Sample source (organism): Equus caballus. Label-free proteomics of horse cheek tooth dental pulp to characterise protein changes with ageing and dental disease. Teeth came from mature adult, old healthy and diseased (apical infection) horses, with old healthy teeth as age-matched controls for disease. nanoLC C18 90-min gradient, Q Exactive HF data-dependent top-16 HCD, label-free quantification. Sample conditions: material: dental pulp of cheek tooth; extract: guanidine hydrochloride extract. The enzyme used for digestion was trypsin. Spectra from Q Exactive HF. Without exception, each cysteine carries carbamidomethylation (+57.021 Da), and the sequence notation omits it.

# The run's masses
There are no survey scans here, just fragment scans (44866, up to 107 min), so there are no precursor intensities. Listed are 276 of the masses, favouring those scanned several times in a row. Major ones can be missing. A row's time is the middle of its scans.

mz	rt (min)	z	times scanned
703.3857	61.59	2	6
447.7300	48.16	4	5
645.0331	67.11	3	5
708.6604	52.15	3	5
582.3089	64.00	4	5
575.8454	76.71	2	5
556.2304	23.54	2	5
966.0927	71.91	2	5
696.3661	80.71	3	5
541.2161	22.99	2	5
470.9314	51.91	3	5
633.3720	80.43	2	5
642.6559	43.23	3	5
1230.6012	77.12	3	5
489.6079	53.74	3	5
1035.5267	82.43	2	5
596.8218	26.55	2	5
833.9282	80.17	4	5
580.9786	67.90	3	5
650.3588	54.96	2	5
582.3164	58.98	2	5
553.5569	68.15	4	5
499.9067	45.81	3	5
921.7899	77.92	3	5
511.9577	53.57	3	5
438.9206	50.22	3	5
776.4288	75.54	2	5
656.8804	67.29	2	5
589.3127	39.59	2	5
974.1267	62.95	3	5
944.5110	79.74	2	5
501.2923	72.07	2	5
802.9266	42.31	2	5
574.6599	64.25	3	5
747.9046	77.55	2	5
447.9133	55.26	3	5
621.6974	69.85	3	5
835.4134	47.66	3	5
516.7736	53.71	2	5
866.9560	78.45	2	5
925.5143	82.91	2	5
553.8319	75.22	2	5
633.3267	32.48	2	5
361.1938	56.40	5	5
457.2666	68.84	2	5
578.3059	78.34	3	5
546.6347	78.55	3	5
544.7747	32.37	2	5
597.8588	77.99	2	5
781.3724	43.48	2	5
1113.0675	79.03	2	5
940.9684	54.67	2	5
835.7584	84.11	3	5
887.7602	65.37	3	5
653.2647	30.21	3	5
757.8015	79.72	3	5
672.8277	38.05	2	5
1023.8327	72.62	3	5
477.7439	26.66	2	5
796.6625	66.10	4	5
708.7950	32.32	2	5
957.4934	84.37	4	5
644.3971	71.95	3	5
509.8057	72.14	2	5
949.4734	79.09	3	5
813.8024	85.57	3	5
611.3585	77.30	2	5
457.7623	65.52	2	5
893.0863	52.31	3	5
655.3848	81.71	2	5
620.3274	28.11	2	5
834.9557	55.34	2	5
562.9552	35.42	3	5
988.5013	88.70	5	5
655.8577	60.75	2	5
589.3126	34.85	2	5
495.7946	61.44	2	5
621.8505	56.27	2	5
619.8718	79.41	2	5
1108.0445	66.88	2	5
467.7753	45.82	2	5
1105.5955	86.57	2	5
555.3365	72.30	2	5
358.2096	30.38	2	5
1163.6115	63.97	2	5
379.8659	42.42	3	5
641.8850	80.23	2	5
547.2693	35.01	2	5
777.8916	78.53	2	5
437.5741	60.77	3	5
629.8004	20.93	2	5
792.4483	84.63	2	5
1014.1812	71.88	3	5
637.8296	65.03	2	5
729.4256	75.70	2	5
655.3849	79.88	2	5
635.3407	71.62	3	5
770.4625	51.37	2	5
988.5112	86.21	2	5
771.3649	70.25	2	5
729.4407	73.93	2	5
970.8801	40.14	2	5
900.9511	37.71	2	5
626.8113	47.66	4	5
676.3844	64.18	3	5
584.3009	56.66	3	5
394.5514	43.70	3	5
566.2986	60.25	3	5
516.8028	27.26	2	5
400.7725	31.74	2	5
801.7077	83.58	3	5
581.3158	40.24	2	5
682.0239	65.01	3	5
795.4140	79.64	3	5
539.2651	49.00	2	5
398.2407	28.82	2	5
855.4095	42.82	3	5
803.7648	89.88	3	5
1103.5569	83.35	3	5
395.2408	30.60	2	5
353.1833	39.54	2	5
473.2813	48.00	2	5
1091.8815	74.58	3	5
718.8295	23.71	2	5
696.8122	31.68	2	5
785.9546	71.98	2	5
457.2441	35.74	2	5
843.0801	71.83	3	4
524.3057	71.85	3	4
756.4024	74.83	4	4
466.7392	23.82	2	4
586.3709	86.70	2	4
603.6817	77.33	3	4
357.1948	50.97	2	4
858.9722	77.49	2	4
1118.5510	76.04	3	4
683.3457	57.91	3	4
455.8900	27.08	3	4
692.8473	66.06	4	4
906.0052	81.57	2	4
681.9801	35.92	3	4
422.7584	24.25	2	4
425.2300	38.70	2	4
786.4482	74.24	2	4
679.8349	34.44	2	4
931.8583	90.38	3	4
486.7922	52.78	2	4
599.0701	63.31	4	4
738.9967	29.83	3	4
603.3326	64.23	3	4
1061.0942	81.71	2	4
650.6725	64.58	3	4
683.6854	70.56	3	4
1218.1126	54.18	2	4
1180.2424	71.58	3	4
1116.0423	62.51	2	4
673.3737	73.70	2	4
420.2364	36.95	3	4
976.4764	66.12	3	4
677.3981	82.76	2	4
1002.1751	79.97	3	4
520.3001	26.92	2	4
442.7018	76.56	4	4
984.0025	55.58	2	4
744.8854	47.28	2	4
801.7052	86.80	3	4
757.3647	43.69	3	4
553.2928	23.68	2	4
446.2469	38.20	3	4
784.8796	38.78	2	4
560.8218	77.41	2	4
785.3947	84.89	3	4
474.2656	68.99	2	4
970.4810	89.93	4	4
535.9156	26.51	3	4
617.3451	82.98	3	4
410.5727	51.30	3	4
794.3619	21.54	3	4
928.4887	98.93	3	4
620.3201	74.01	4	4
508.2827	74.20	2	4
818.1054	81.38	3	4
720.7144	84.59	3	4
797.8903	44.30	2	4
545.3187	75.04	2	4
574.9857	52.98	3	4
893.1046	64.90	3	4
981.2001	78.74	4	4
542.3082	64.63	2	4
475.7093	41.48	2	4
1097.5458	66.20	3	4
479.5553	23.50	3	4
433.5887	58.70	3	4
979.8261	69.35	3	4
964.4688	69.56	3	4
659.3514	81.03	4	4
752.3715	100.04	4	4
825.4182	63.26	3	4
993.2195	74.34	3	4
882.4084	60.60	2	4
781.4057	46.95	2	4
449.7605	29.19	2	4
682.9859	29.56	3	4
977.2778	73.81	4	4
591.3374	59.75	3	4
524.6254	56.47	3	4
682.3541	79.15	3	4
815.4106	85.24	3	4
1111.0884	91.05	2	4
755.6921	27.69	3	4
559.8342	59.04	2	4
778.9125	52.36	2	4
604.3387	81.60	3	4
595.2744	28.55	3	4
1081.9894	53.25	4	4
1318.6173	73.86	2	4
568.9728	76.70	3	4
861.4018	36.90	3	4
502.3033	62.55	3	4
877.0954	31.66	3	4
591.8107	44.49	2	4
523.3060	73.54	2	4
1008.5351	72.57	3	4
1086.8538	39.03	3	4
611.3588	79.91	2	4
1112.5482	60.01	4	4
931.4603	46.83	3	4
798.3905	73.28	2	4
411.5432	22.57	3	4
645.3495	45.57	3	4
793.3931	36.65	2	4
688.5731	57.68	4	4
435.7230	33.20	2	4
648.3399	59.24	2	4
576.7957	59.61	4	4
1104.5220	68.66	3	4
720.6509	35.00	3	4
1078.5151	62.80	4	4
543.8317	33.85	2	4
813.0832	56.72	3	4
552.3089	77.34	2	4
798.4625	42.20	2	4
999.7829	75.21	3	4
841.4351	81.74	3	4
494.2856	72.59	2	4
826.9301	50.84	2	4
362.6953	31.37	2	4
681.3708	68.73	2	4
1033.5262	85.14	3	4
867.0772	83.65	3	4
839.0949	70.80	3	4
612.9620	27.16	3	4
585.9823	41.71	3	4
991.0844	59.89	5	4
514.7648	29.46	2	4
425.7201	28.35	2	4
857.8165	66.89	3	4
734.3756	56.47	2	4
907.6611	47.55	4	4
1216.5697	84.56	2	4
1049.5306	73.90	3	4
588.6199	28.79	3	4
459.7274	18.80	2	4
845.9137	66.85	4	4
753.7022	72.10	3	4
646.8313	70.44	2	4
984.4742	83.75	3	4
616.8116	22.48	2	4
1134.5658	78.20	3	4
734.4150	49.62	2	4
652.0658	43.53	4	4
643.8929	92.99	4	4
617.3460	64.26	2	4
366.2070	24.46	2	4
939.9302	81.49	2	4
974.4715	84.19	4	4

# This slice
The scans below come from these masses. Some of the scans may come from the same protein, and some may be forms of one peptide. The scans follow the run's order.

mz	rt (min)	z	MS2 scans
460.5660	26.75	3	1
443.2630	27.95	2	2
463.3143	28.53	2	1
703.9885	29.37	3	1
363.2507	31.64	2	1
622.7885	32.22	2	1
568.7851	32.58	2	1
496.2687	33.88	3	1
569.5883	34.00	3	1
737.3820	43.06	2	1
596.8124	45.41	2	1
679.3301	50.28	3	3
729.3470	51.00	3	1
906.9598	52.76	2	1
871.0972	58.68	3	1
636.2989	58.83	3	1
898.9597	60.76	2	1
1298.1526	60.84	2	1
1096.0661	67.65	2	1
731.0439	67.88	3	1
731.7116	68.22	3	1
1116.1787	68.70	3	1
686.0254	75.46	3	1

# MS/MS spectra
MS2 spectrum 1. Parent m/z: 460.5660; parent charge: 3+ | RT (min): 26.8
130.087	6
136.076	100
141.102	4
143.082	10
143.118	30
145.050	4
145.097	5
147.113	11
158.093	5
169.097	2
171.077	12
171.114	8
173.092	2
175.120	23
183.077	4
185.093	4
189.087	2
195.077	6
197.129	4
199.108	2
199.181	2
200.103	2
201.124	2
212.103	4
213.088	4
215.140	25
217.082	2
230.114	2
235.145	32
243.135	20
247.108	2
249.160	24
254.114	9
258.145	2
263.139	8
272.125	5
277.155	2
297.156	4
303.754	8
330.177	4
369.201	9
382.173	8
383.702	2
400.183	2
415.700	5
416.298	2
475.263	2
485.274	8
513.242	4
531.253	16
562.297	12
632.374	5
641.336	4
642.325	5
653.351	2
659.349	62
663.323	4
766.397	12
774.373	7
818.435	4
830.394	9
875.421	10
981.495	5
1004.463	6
Candidate: VYLETDPSGRDK 0.99
Source protein: Scinderin (SCIN, A0A3Q2KS36)
Peaks accounted for: 130.087 is y_1-NH3, 136.076 is imm. Y, 147.113 is y_1, 185.093 is internal PS, 189.087 is internal TD-CO, 213.088 is internal DP, 215.140 is internal LE-CO, 217.082 is internal TD, 235.145 is a_2, 243.135 is internal LE, 249.160 is internal YL-CO, 263.139 is b_2, 277.155 is internal YL, 330.177 is y_6++, 475.263 is y_4, 513.242 is internal PSGRD, 562.297 is y_5, 641.336 is y_6-H2O, 642.325 is y_6-NH3, 659.349 is y_6, 774.373 is y_7, 875.421 is y_8, 1004.463 is y_9

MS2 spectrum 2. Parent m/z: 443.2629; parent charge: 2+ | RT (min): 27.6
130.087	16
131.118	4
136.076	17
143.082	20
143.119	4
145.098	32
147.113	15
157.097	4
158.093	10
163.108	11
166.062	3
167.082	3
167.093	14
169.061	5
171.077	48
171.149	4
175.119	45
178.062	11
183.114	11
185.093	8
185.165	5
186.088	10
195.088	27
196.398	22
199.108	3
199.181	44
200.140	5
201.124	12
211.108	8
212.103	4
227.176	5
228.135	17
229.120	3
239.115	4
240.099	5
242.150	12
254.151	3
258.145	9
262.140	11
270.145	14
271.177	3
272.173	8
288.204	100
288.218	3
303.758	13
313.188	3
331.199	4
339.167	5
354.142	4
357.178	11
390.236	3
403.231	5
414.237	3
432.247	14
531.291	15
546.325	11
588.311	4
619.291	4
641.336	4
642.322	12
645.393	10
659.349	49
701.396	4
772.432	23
Candidate: ILQQDIR 0.75; or LLQDQLR 0.25
Different peptides fit this precursor.
Source protein: Protein Wnt (WNT6, F6R115), if the peptide is right
Peaks accounted for under the best match: 158.093 is y_1-NH3, 175.119 is y_1, 199.181 is a_2, 227.176 is b_2, 271.177 is y_2-NH3, 288.204 is y_2, 357.178 is internal QDI, 403.231 is y_3, 531.291 is y_4, 641.336 is y_5-H2O, 642.322 is y_5-NH3, 659.349 is y_5, 772.432 is y_6

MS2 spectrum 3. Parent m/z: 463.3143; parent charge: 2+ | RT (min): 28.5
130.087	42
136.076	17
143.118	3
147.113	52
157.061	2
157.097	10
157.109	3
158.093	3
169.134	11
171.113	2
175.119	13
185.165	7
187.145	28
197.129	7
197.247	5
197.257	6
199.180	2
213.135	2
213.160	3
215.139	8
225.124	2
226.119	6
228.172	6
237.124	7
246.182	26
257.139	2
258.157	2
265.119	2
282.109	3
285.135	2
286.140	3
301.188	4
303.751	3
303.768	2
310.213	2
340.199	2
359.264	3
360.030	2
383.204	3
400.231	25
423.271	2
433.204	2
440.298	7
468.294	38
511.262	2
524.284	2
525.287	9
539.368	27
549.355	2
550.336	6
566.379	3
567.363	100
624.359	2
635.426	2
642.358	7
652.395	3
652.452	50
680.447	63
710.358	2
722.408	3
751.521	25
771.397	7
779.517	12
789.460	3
Candidate: RTPIVIVK 0.99
Source protein: Scinderin (SCIN, A0A3Q2KS36)
Peaks accounted for: 130.087 is y_1-NH3, 147.113 is y_1, 185.165 is internal IV-CO, 213.160 is internal IV, 228.172 is y_2-H2O, 246.182 is y_2, 258.157 is b_2, 310.213 is internal PIV, 359.264 is y_3, 440.298 is a_4, 468.294 is b_4, 539.368 is a_5, 549.355 is b_5-H2O, 550.336 is b_5-NH3, 567.363 is b_5, 652.452 is a_6, 680.447 is b_6, 751.521 is a_7, 779.517 is b_7
Further peaks fit a co-eluting peptide: GVELEPGAR, charge 2, m/z 464.25; its peaks: 157.097 is b_2, 175.119 is y_1, 286.140 is b_3, 400.231 is y_4, 642.358 is y_6, 771.397 is y_7

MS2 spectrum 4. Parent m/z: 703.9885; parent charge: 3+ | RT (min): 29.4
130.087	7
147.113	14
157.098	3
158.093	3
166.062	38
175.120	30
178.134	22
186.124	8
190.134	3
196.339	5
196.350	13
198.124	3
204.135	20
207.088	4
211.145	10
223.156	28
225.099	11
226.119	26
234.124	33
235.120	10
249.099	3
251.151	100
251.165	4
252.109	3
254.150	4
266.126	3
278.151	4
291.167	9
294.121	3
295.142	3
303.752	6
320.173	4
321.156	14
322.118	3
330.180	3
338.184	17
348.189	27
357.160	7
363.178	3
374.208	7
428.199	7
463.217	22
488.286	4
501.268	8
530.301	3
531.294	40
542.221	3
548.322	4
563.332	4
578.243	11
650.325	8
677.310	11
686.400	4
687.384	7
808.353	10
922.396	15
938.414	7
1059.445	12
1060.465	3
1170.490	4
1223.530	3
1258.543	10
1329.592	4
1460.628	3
Candidate: LHSSPQMAAQHNMVDDGSGK 0.99
Source protein: Scinderin (SCIN, A0A3Q2KS36)
Peaks accounted for: 130.087 is y_1-NH3, 147.113 is y_1, 186.124 is y_2-H2O, 198.124 is internal PQ-CO, 204.135 is y_2, 207.088 is internal HS-H2O, 223.156 is a_2, 225.099 is internal HS, 226.119 is internal PQ, 251.151 is b_2, 252.109 is internal HN, 266.126 is internal QH, 291.167 is y_3, 320.173 is b_3-H2O, 330.180 is y_4-H2O, 338.184 is b_3, 348.189 is y_4, 357.160 is internal PQM, 428.199 is internal PQMA, 463.217 is y_5, 578.243 is y_6, 650.325 is b_6, 677.310 is y_7, 808.353 is y_8, 922.396 is y_9, 1170.490 is y_11-NH3, 1258.543 is y_12, 1329.592 is y_13, 1460.628 is y_14

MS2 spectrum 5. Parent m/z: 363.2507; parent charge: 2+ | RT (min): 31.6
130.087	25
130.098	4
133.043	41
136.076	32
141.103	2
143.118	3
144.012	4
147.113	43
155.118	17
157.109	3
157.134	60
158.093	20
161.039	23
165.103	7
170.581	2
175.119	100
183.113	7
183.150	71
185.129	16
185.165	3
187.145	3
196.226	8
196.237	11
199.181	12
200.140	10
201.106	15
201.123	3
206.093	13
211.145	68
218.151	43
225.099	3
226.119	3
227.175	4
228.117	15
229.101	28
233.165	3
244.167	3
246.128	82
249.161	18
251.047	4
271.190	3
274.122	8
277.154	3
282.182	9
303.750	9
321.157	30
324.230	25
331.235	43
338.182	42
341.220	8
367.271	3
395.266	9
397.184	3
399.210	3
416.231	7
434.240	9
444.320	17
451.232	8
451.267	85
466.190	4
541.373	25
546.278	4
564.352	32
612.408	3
Candidate: LAPIIAK 0.98
Source protein: Ferrochelatase (FECH, F6SY68)
Peaks accounted for: 130.087 is y_1-NH3, 147.113 is y_1, 157.134 is a_2, 185.129 is b_2, 200.140 is y_2-H2O, 201.123 is y_2-NH3, 218.151 is y_2, 271.190 is y_5++, 282.182 is b_3, 324.230 is internal PII, 331.235 is y_3, 367.271 is a_4, 395.266 is b_4, 444.320 is y_4, 541.373 is y_5, 612.408 is y_6

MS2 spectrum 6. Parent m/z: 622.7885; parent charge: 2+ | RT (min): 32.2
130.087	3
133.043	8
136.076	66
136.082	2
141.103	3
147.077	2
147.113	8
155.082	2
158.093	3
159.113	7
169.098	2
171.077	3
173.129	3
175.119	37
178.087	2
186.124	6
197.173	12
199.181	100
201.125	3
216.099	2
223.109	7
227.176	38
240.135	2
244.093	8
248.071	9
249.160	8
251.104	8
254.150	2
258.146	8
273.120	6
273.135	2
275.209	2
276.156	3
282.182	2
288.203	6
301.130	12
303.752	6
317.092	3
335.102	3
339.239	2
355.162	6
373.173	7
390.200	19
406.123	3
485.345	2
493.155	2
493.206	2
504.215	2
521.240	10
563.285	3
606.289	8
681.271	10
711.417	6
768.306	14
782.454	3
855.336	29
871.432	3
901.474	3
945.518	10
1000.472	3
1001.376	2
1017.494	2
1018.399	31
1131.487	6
Candidate: ILYSSCMNEK 0.99
Source protein: Phosphate regulating endopeptidase X-linked (PHEX, F6ZQA0)
Peaks accounted for: 130.087 is y_1-NH3, 133.043 is imm. C(cam), 136.076 is imm. Y, 147.113 is y_1, 199.181 is a_2, 216.099 is internal NE-CO, 223.109 is internal YS-CO, 227.176 is b_2, 244.093 is internal NE, 248.071 is internal SC, 251.104 is internal YS, 258.146 is y_2-H2O, 276.156 is y_2, 317.092 is internal SSC-H2O, 335.102 is internal SSC, 373.173 is y_3-NH3, 390.200 is y_3, 406.123 is internal CMN, 493.155 is internal SCMN, 504.215 is y_4-NH3, 521.240 is y_4, 681.271 is y_5, 768.306 is y_6, 855.336 is y_7, 1001.376 is y_8-NH3, 1018.399 is y_8, 1131.487 is y_9

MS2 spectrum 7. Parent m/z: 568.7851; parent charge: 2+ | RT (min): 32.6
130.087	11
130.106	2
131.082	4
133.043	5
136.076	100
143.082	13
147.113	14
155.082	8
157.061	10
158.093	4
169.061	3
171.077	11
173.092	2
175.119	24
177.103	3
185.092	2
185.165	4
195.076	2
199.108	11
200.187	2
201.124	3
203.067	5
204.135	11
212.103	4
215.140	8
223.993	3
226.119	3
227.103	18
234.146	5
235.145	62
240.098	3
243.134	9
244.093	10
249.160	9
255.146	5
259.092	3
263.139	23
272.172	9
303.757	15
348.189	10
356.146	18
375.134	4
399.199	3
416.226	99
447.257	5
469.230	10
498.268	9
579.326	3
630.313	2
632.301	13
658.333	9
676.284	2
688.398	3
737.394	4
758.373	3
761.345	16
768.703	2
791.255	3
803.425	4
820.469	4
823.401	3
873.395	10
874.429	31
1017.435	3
Against scan 1, this peptide measures about 243.12 Da lighter. Recurring here: scan 1's b_2. Shifted by that mass: scan 1's y_6 to 416.226 (y_4 here), y_8 to 632.301 (y_6 here), y_9 to 761.345 (y_7 here).
Candidate: VYLETDPSGR 0.99
Source protein: Scinderin (SCIN, A0A3Q2KS36)
Peaks accounted for: 136.076 is imm. Y, 158.093 is y_1-NH3, 175.119 is y_1, 185.092 is internal PS, 215.140 is internal LE-CO, 235.145 is a_2, 243.134 is internal LE, 263.139 is b_2, 399.199 is y_4-NH3, 416.226 is y_4, 632.301 is y_6, 761.345 is y_7, 874.429 is y_8

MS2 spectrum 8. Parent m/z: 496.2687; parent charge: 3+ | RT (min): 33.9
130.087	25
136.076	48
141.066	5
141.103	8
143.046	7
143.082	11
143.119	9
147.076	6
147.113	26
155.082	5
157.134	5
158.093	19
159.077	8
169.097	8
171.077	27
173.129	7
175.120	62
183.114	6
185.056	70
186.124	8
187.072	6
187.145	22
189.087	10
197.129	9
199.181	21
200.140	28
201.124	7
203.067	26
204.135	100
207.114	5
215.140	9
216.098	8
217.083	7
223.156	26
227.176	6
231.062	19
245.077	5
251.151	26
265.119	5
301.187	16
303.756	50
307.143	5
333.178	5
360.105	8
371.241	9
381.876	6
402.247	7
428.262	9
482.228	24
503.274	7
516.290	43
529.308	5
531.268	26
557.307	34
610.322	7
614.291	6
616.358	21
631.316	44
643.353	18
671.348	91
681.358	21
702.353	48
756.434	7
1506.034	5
Candidate: RTLGENIADNGGLR selected as M+1 0.99
Source protein: Phosphate regulating endopeptidase X-linked (PHEX, F6ZQA0)
Peaks accounted for: 158.093 is y_1-NH3, 175.120 is y_1, 186.124 is b_3++, 371.241 is b_3, 402.247 is y_4, 428.262 is b_4, 516.290 is y_5, 529.308 is a_5, 557.307 is b_5, 614.291 is y_6-NH3, 631.316 is y_6, 643.353 is a_6, 671.348 is b_6, 702.353 is y_7

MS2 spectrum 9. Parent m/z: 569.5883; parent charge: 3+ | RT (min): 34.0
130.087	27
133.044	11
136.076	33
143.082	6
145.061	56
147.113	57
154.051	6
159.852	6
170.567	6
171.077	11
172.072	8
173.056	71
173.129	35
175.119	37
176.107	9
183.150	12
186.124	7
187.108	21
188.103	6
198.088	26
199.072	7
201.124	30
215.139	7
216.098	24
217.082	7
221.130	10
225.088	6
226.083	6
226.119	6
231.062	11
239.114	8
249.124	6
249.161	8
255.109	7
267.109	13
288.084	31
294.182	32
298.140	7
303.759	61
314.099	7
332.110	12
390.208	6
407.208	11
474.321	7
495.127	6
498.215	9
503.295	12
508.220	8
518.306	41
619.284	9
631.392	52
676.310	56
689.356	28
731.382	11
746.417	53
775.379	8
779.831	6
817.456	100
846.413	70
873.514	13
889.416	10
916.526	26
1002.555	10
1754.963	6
Candidate: DGDGDDDTVADITNRK 0.99
Source protein: Scinderin (SCIN, A0A3Q2KS36)
Peaks accounted for: 130.087 is y_1-NH3, 145.061 is a_2, 147.113 is y_1, 173.056 is b_2, 288.084 is b_3, 314.099 is internal DDT-H2O, 332.110 is internal DDT, 518.306 is y_4, 631.392 is y_5, 746.417 is y_6, 817.456 is y_7, 916.526 is y_8
Further peaks fit a co-eluting peptide: FTNVGPDTMR, charge 2, m/z 569.27; its peaks: 175.119 is y_1, 249.124 is b_2, 407.208 is y_3, 619.284 is y_5, 676.310 is y_6, 775.379 is y_7

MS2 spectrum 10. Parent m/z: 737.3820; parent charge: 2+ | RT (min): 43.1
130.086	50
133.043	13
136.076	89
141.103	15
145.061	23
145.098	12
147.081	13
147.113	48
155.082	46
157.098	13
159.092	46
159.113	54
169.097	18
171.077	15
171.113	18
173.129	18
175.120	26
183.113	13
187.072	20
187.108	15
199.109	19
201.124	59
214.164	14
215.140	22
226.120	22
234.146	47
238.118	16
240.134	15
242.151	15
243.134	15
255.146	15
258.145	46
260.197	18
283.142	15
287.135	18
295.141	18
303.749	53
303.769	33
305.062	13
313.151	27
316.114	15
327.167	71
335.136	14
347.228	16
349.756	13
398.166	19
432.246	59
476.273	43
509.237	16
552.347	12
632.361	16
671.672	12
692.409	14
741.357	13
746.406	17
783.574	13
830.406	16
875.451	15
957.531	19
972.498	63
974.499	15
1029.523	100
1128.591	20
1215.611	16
Candidate: SGLSVGPENGVELSK selected as M+1 0.90
Source protein: Signal recognition particle receptor subunit alpha (SRPRA, F7D2J2)
Peaks accounted for: 130.086 is y_1-NH3, 145.061 is b_2, 147.113 is y_1, 234.146 is y_2, 240.134 is b_3-H2O, 258.145 is b_3, 327.167 is b_4-H2O, 347.228 is y_3, 398.166 is internal GPEN, 476.273 is y_4, 632.361 is y_6, 746.406 is y_7, 875.451 is y_8, 972.498 is y_9, 1029.523 is y_10, 1128.591 is y_11

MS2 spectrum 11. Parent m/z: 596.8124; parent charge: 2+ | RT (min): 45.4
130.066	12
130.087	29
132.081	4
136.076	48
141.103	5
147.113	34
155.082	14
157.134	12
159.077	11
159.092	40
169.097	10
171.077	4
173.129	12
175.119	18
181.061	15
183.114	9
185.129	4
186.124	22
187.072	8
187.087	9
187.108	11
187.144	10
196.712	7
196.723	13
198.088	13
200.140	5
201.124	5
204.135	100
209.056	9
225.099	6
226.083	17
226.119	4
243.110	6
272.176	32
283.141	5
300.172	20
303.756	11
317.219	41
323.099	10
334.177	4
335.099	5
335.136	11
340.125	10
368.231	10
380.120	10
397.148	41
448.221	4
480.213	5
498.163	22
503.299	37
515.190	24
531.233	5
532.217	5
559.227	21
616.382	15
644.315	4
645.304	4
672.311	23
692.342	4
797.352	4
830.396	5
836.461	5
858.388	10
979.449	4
Candidate: QNNGYIWIGK 0.99
Source protein: Scinderin (SCIN, A0A3Q2KS36)
Peaks accounted for: 130.087 is y_1-NH3, 136.076 is imm. Y, 147.113 is y_1, 159.092 is imm. W, 186.124 is y_2-H2O, 187.108 is y_2-NH3, 204.135 is y_2, 225.099 is b_2-H2O, 226.083 is b_2-NH3, 243.110 is b_2, 272.176 is internal IW-CO, 300.172 is internal IW, 317.219 is y_3, 334.177 is internal GYI, 335.136 is internal NGY, 340.125 is b_3-NH3, 397.148 is b_4-NH3, 448.221 is internal NGYI, 503.299 is y_4, 559.227 is b_5-H2O, 616.382 is y_5, 672.311 is b_6-H2O, 836.461 is y_7, 858.388 is b_7-H2O

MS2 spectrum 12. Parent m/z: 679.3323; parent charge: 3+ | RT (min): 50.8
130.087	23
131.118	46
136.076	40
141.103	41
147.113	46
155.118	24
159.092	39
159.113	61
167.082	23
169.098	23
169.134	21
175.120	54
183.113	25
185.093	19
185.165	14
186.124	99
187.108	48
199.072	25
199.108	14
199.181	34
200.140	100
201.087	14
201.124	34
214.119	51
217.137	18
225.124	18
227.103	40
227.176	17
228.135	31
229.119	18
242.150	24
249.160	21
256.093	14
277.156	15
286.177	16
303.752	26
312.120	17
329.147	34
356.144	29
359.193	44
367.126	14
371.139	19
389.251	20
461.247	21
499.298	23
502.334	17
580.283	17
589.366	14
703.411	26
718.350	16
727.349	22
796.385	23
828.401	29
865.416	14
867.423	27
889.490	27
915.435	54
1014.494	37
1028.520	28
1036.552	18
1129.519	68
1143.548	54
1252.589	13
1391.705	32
Candidate: IQEGSEPEEFWNSLGGKK selected as M+1 0.99
Source protein: Scinderin (SCIN, A0A3Q2KS36)
Peaks accounted for: 130.087 is y_1-NH3, 147.113 is y_1, 159.092 is imm. W, 225.124 is b_2-NH3, 242.150 is b_2, 389.251 is y_4, 502.334 is y_5, 589.366 is y_6, 703.411 is y_7, 889.490 is y_8, 1036.552 is y_9, 1391.705 is y_12

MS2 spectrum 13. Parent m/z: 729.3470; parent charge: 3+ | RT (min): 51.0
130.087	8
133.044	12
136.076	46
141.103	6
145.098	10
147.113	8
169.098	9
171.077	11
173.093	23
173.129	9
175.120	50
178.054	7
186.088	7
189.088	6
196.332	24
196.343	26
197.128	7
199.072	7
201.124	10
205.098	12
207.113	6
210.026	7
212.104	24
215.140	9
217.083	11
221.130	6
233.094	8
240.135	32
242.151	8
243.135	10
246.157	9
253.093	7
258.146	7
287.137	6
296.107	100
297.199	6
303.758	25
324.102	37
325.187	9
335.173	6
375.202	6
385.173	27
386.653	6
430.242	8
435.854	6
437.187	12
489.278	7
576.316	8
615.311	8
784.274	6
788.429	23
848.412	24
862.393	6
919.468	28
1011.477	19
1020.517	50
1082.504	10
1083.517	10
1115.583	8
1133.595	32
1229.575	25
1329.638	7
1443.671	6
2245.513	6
Candidate: GSLESPATDVFAYTEEGEKR 0.90
Source protein: Proteasome 26S subunit, non-ATPase 12 (PSMD12, F6PY78)
Peaks accounted for: 136.076 is imm. Y, 175.120 is y_1, 240.135 is b_3-H2O, 258.146 is b_3, 385.173 is internal ESPA, 489.278 is y_4, 848.412 is y_7, 1011.477 is y_8, 1082.504 is y_9, 1229.575 is y_10, 1443.671 is y_12

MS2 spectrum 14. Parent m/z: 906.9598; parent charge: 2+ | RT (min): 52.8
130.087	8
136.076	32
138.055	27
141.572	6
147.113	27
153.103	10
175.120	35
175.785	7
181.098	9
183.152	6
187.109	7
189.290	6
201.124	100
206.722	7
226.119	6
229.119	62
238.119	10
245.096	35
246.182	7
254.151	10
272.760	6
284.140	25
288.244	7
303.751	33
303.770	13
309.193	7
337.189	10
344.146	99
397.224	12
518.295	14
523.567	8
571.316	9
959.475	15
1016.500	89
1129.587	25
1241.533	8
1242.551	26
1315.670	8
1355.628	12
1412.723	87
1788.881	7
Candidate: VGPM[Oxidation]PWLGPQTDETIR 0.90
Source protein: Ferrochelatase (FECH, F6SY68)
Peaks accounted for: 175.120 is y_1, 254.151 is b_3, 337.189 is b_4-CH4SO, 397.224 is internal PWL, 518.295 is y_4, 959.475 is y_8, 1016.500 is y_9, 1129.587 is y_10, 1315.670 is y_11, 1412.723 is y_12

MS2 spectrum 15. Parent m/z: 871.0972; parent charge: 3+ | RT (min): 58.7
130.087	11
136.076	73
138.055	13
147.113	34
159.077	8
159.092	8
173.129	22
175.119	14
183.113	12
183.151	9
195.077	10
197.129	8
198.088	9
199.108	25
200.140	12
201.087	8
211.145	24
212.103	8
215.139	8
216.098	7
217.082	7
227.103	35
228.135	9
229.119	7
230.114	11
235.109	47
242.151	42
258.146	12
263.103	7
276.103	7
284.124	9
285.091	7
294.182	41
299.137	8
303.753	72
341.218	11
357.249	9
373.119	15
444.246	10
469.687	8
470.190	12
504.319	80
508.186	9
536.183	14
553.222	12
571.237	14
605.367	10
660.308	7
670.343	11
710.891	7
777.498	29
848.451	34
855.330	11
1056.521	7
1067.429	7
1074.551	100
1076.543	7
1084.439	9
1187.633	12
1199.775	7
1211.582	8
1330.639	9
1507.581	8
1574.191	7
Candidate: QM[Oxidation]NYSTNTQIQVLPEGGETPIFK 0.90
Source protein: Scinderin (SCIN, A0A3Q2KS36)
Peaks accounted for: 130.087 is y_1-NH3, 136.076 is imm. Y, 147.113 is y_1, 183.151 is internal LP-CO, 198.088 is internal TN-H2O, 199.108 is internal TP, 200.140 is internal QV-CO, 211.145 is internal LP, 212.103 is b_2-CH4SO, 216.098 is internal TN, 227.103 is internal PE, 228.135 is internal QV, 230.114 is internal TQ, 242.151 is internal QI, 276.103 is b_2, 284.124 is internal PEG, 294.182 is y_2, 341.218 is internal IQV, 373.119 is b_3-NH3, 470.190 is internal PEGGE, 504.319 is y_4, 536.183 is b_4-NH3, 571.237 is internal PEGGET, 605.367 is y_5, 848.451 is y_8, 855.330 is b_7, 1074.551 is y_10, 1084.439 is b_9, 1187.633 is y_11

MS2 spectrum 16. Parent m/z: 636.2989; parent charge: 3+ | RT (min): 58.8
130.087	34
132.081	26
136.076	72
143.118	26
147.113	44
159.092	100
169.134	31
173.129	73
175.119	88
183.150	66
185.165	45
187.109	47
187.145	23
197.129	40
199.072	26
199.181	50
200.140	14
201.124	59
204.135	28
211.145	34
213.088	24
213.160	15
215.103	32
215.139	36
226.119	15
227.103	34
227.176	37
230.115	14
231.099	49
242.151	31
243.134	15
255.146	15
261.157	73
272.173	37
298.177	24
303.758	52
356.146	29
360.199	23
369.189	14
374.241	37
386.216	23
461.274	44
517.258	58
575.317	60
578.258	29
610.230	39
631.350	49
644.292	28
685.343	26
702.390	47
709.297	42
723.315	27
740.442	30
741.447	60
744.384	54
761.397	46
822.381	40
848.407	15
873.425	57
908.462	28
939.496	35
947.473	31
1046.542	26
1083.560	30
Candidate: IQEGSEPEEFWNSLGGK 0.99
Source protein: Scinderin (SCIN, A0A3Q2KS36)
Peaks accounted for: 130.087 is y_1-NH3, 147.113 is y_1, 159.092 is imm. W, 187.109 is y_2-NH3, 204.135 is y_2, 242.151 is b_2, 261.157 is y_3, 356.146 is internal EPE, 374.241 is y_4, 461.274 is y_5, 575.317 is y_6, 644.292 is b_6, 761.397 is y_7, 908.462 is y_8

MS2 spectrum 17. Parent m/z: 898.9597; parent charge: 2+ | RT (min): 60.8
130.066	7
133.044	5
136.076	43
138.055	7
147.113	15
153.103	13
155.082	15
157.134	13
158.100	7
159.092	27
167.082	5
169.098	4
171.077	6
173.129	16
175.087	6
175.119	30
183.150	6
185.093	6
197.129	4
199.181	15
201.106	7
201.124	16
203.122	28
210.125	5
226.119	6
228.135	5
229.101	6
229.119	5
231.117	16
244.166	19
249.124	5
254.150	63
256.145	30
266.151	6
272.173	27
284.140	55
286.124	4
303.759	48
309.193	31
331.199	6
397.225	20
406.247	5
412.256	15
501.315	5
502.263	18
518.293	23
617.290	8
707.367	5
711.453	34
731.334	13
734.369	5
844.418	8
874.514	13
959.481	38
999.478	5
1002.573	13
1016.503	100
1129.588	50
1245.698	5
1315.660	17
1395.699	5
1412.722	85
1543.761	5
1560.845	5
Compared with scan 14, the neutral mass is about 16.00 Da lighter. The peaks in common include that scan's b_3, y_1, y_4, y_8, y_9, y_10, y_11 and y_12.
Candidate: VGPMPWLGPQTDETIR 0.99
Source protein: Ferrochelatase (FECH, F6SY68)
Peaks accounted for: 155.082 is internal GP, 159.092 is imm. W, 175.119 is y_1, 201.106 is internal PM-CO, 226.119 is internal PQ, 229.101 is internal PM, 254.150 is b_3, 256.145 is internal PW-CO, 284.140 is internal PW, 286.124 is internal GPM, 397.225 is internal PWL, 518.293 is y_4, 734.369 is y_6, 844.418 is y_7-H2O, 959.481 is y_8, 999.478 is y_9-NH3, 1016.503 is y_9, 1129.588 is y_10, 1315.660 is y_11, 1395.699 is y_12-NH3, 1412.722 is y_12, 1543.761 is y_13

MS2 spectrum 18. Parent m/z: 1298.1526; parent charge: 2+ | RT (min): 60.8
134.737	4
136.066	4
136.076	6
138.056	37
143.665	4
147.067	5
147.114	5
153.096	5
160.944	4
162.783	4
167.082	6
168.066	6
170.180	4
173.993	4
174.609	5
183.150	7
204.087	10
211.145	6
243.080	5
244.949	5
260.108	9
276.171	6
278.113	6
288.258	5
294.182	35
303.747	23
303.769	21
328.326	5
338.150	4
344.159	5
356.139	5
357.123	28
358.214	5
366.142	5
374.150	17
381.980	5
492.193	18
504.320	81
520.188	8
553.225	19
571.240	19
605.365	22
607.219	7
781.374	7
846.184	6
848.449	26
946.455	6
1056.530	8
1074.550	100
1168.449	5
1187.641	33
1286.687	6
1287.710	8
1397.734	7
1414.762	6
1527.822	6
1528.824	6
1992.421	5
Compared with scan 15, this peptide measures about 15.98 Da lighter. Recurring here: scan 15's y_1, y_2, y_4, y_5, y_8, y_10 and y_11.
Candidate: QMNYSTNTQIQVLPEGGETPIFK 0.99
Source protein: Scinderin (SCIN, A0A3Q2KS36)
Peaks accounted for: 136.076 is imm. Y, 147.114 is y_1, 183.150 is internal LP-CO, 211.145 is internal LP, 243.080 is b_2-NH3, 260.108 is b_2, 276.171 is y_2-H2O, 278.113 is internal NY, 294.182 is y_2, 344.159 is internal NTQ, 356.139 is b_3-H2O, 357.123 is b_3-NH3, 358.214 is internal PIF, 374.150 is b_3, 504.320 is y_4, 520.188 is b_4-NH3, 571.240 is internal PEGGET, 605.365 is y_5, 607.219 is b_5-NH3, 848.449 is y_8, 1056.530 is y_10-H2O, 1074.550 is y_10, 1187.641 is y_11, 1286.687 is y_12, 1397.734 is y_13-NH3, 1414.762 is y_13

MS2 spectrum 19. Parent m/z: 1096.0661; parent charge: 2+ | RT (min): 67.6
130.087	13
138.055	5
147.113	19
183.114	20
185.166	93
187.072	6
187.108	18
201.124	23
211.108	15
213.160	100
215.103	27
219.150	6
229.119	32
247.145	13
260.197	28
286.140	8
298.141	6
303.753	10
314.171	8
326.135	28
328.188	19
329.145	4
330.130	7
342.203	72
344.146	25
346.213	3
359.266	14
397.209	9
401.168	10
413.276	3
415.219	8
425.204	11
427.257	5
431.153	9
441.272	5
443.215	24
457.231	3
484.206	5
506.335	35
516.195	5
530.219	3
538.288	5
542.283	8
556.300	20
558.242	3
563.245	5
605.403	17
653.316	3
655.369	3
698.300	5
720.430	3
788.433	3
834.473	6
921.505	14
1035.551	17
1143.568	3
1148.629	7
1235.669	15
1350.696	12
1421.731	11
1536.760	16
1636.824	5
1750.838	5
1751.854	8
Candidate: IVEVDVDADSLNSNDVFVLK 0.99
Source protein: Scinderin (SCIN, A0A3Q2KS36)
Peaks accounted for: 130.087 is y_1-NH3, 147.113 is y_1, 183.114 is internal SL-H2O, 185.166 is a_2, 187.072 is internal DA, 187.108 is internal VD-CO, 201.124 is internal SL, 211.108 is internal VE-H2O, 213.160 is b_2, 215.103 is internal VD, 219.150 is internal VF-CO, 229.119 is internal VE, 247.145 is internal VF, 260.197 is y_2, 286.140 is internal VDA, 314.171 is internal VDV, 326.135 is internal EVD-H2O, 328.188 is internal VEV, 329.145 is internal NDV, 330.130 is internal DVD, 342.203 is b_3, 344.146 is internal EVD, 346.213 is internal VFV, 359.266 is y_3, 401.168 is internal DVDA, 413.276 is a_4, 431.153 is internal NSND, 441.272 is b_4, 443.215 is internal VEVD, 506.335 is y_4, 538.288 is b_5-H2O, 556.300 is b_5, 605.403 is y_5, 655.369 is b_6, 720.430 is y_6, 834.473 is y_7, 921.505 is y_8, 1035.551 is y_9, 1148.629 is y_10, 1235.669 is y_11, 1350.696 is y_12, 1421.731 is y_13, 1536.760 is y_14

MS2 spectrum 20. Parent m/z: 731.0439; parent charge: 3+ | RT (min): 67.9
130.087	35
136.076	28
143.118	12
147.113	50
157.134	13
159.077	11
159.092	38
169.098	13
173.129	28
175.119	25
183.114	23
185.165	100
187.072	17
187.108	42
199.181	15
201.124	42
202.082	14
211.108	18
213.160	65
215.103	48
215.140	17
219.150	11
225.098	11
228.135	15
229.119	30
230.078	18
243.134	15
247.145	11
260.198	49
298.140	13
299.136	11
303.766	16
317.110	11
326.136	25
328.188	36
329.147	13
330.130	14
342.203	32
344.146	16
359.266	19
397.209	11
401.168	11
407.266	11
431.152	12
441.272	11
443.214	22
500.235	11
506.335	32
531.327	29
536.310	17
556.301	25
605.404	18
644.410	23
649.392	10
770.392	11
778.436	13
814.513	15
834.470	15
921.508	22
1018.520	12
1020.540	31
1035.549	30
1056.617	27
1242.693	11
The same neutral mass as scan 19, in a different charge state and at about the same time. Recurring here: scan 19's y_1, y_2, y_3, y_4, y_5, y_7, y_8 and y_9.
Candidate: IVEVDVDADSLNSNDVFVLK 0.99
Source protein: Scinderin (SCIN, A0A3Q2KS36)
Peaks accounted for: 130.087 is y_1-NH3, 147.113 is y_1, 185.165 is a_2, 213.160 is b_2, 260.198 is y_2, 317.110 is internal SND, 326.136 is internal EVD-H2O, 328.188 is internal VEV, 329.147 is internal NDV, 330.130 is internal DVD, 342.203 is b_3, 344.146 is internal EVD, 359.266 is y_3, 401.168 is internal DVDA, 431.152 is internal NSND, 441.272 is b_4, 443.214 is internal VEVD, 506.335 is y_4, 556.301 is b_5, 605.404 is y_5, 770.392 is b_7, 834.470 is y_7, 921.508 is y_8, 1018.520 is y_9-NH3, 1035.549 is y_9

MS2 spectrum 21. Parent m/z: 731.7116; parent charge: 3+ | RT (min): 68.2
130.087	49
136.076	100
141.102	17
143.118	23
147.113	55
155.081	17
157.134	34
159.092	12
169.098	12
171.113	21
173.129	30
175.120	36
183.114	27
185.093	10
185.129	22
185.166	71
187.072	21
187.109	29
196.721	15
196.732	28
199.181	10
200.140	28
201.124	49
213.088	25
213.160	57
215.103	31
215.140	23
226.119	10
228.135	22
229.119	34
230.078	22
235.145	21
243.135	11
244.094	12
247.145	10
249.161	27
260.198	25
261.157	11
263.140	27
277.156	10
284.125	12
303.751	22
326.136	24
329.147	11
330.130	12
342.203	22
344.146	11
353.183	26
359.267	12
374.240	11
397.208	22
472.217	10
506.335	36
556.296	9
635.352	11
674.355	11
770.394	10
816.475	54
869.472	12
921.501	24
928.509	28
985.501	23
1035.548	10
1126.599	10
Candidate: IVEVDVDADSLNSNDVFVLK selected as M+2 0.98
Source protein: Scinderin (SCIN, A0A3Q2KS36)
Peaks accounted for: 130.087 is y_1-NH3, 147.113 is y_1, 185.166 is a_2, 213.160 is b_2, 260.198 is y_2, 326.136 is internal EVD-H2O, 329.147 is internal NDV, 330.130 is internal DVD, 342.203 is b_3, 344.146 is internal EVD, 359.267 is y_3, 506.335 is y_4, 556.296 is b_5, 770.394 is b_7, 921.501 is y_8, 1035.548 is y_9

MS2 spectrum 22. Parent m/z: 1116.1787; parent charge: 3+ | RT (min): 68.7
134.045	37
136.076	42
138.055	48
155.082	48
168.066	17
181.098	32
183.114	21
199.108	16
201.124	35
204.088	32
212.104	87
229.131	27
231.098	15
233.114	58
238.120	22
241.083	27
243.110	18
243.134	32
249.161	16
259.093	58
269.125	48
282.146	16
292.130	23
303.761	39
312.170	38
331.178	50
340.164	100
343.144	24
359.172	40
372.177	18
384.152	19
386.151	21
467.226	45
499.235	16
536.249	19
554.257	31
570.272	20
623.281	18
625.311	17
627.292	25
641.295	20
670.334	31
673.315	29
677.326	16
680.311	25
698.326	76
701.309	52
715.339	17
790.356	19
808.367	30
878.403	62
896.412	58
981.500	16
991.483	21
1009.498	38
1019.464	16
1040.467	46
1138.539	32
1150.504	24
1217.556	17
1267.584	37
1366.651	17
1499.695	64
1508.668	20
Candidate: LYQSAGGMPGGMPGGFPGGGAPPSGGASSGPTIEEVD 0.60
Source protein: Heat shock cognate 71 kDa protein (HSPA8, A2Q0Z1), if the peptide is right
Peaks accounted for: 134.045 is y_1, 136.076 is imm. Y, 233.114 is y_2, 249.161 is a_2, 677.326 is b_7, 790.356 is b_8-H2O, 808.367 is b_8, 1019.464 is b_11, 1150.504 is b_12, 1499.695 is y_16, 1508.668 is b_16

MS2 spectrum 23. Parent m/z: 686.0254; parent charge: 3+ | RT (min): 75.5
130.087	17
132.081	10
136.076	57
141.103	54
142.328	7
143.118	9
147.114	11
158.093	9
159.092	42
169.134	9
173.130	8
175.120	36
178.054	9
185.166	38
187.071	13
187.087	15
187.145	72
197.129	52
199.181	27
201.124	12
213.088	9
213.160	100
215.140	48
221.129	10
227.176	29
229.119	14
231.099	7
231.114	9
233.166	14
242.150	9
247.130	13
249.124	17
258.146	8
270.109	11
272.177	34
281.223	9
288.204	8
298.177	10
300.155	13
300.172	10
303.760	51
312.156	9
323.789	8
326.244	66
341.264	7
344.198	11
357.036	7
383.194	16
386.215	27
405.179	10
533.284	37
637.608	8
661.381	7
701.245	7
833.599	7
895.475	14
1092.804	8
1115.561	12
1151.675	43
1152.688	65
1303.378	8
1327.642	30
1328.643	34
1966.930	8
Candidate: none found

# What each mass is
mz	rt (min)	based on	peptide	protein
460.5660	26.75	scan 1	VYLETDPSGRDK	SCIN
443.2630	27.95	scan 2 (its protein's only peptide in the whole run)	ILQQDIR (uncertain)	WNT6, if the peptide is right (rests on one peptide)
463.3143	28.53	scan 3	RTPIVIVK	SCIN
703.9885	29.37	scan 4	LHSSPQMAAQHNMVDDGSGK	SCIN
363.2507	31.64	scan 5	LAPIIAK	FECH
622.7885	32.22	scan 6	ILYSSCMNEK	PHEX
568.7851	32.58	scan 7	VYLETDPSGR	SCIN
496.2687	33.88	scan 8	RTLGENIADNGGLR selected as M+1	PHEX
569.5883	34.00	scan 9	DGDGDDDTVADITNRK	SCIN
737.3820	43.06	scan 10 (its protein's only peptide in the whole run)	SGLSVGPENGVELSK selected as M+1	SRPRA (rests on one peptide)
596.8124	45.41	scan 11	QNNGYIWIGK	SCIN
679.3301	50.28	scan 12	IQEGSEPEEFWNSLGGKK selected as M+1	SCIN
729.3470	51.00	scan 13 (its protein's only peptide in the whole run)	GSLESPATDVFAYTEEGEKR	PSMD12 (rests on one peptide)
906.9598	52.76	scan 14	VGPM[Oxidation]PWLGPQTDETIR	FECH
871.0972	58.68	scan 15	QM[Oxidation]NYSTNTQIQVLPEGGETPIFK	SCIN
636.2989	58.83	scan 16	IQEGSEPEEFWNSLGGK	SCIN
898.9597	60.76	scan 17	VGPMPWLGPQTDETIR	FECH
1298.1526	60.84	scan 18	QMNYSTNTQIQVLPEGGETPIFK	SCIN
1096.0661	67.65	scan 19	IVEVDVDADSLNSNDVFVLK	SCIN
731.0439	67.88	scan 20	IVEVDVDADSLNSNDVFVLK	SCIN
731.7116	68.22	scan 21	IVEVDVDADSLNSNDVFVLK selected as M+2	SCIN
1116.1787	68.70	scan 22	LYQSAGGMPGGMPGGFPGGGAPPSGGASSGPTIEEVD (uncertain)	HSPA8, if the peptide is right
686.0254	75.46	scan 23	not assigned	-

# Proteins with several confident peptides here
- Scans 1, 3, 4, 7, 9, 11, 12, 15, 16, 18, 19, 20 and 21: 10 peptides of Scinderin (SCIN, A0A3Q2KS36). These scans cover residues 232-247, 319-341, 378-397, 525-544, 547-556, 580-597 and 676-695 of its 714 residues.
- Scans 5, 14 and 17: 2 peptides of Ferrochelatase (FECH, F6SY68). These scans cover residues 35-41 and 233-248 of its 351 residues.
- Scans 6 and 8: 2 peptides of Phosphate regulating endopeptidase X-linked (PHEX, F6ZQA0). These scans cover residues 137-146 and 638-651 of its 749 residues.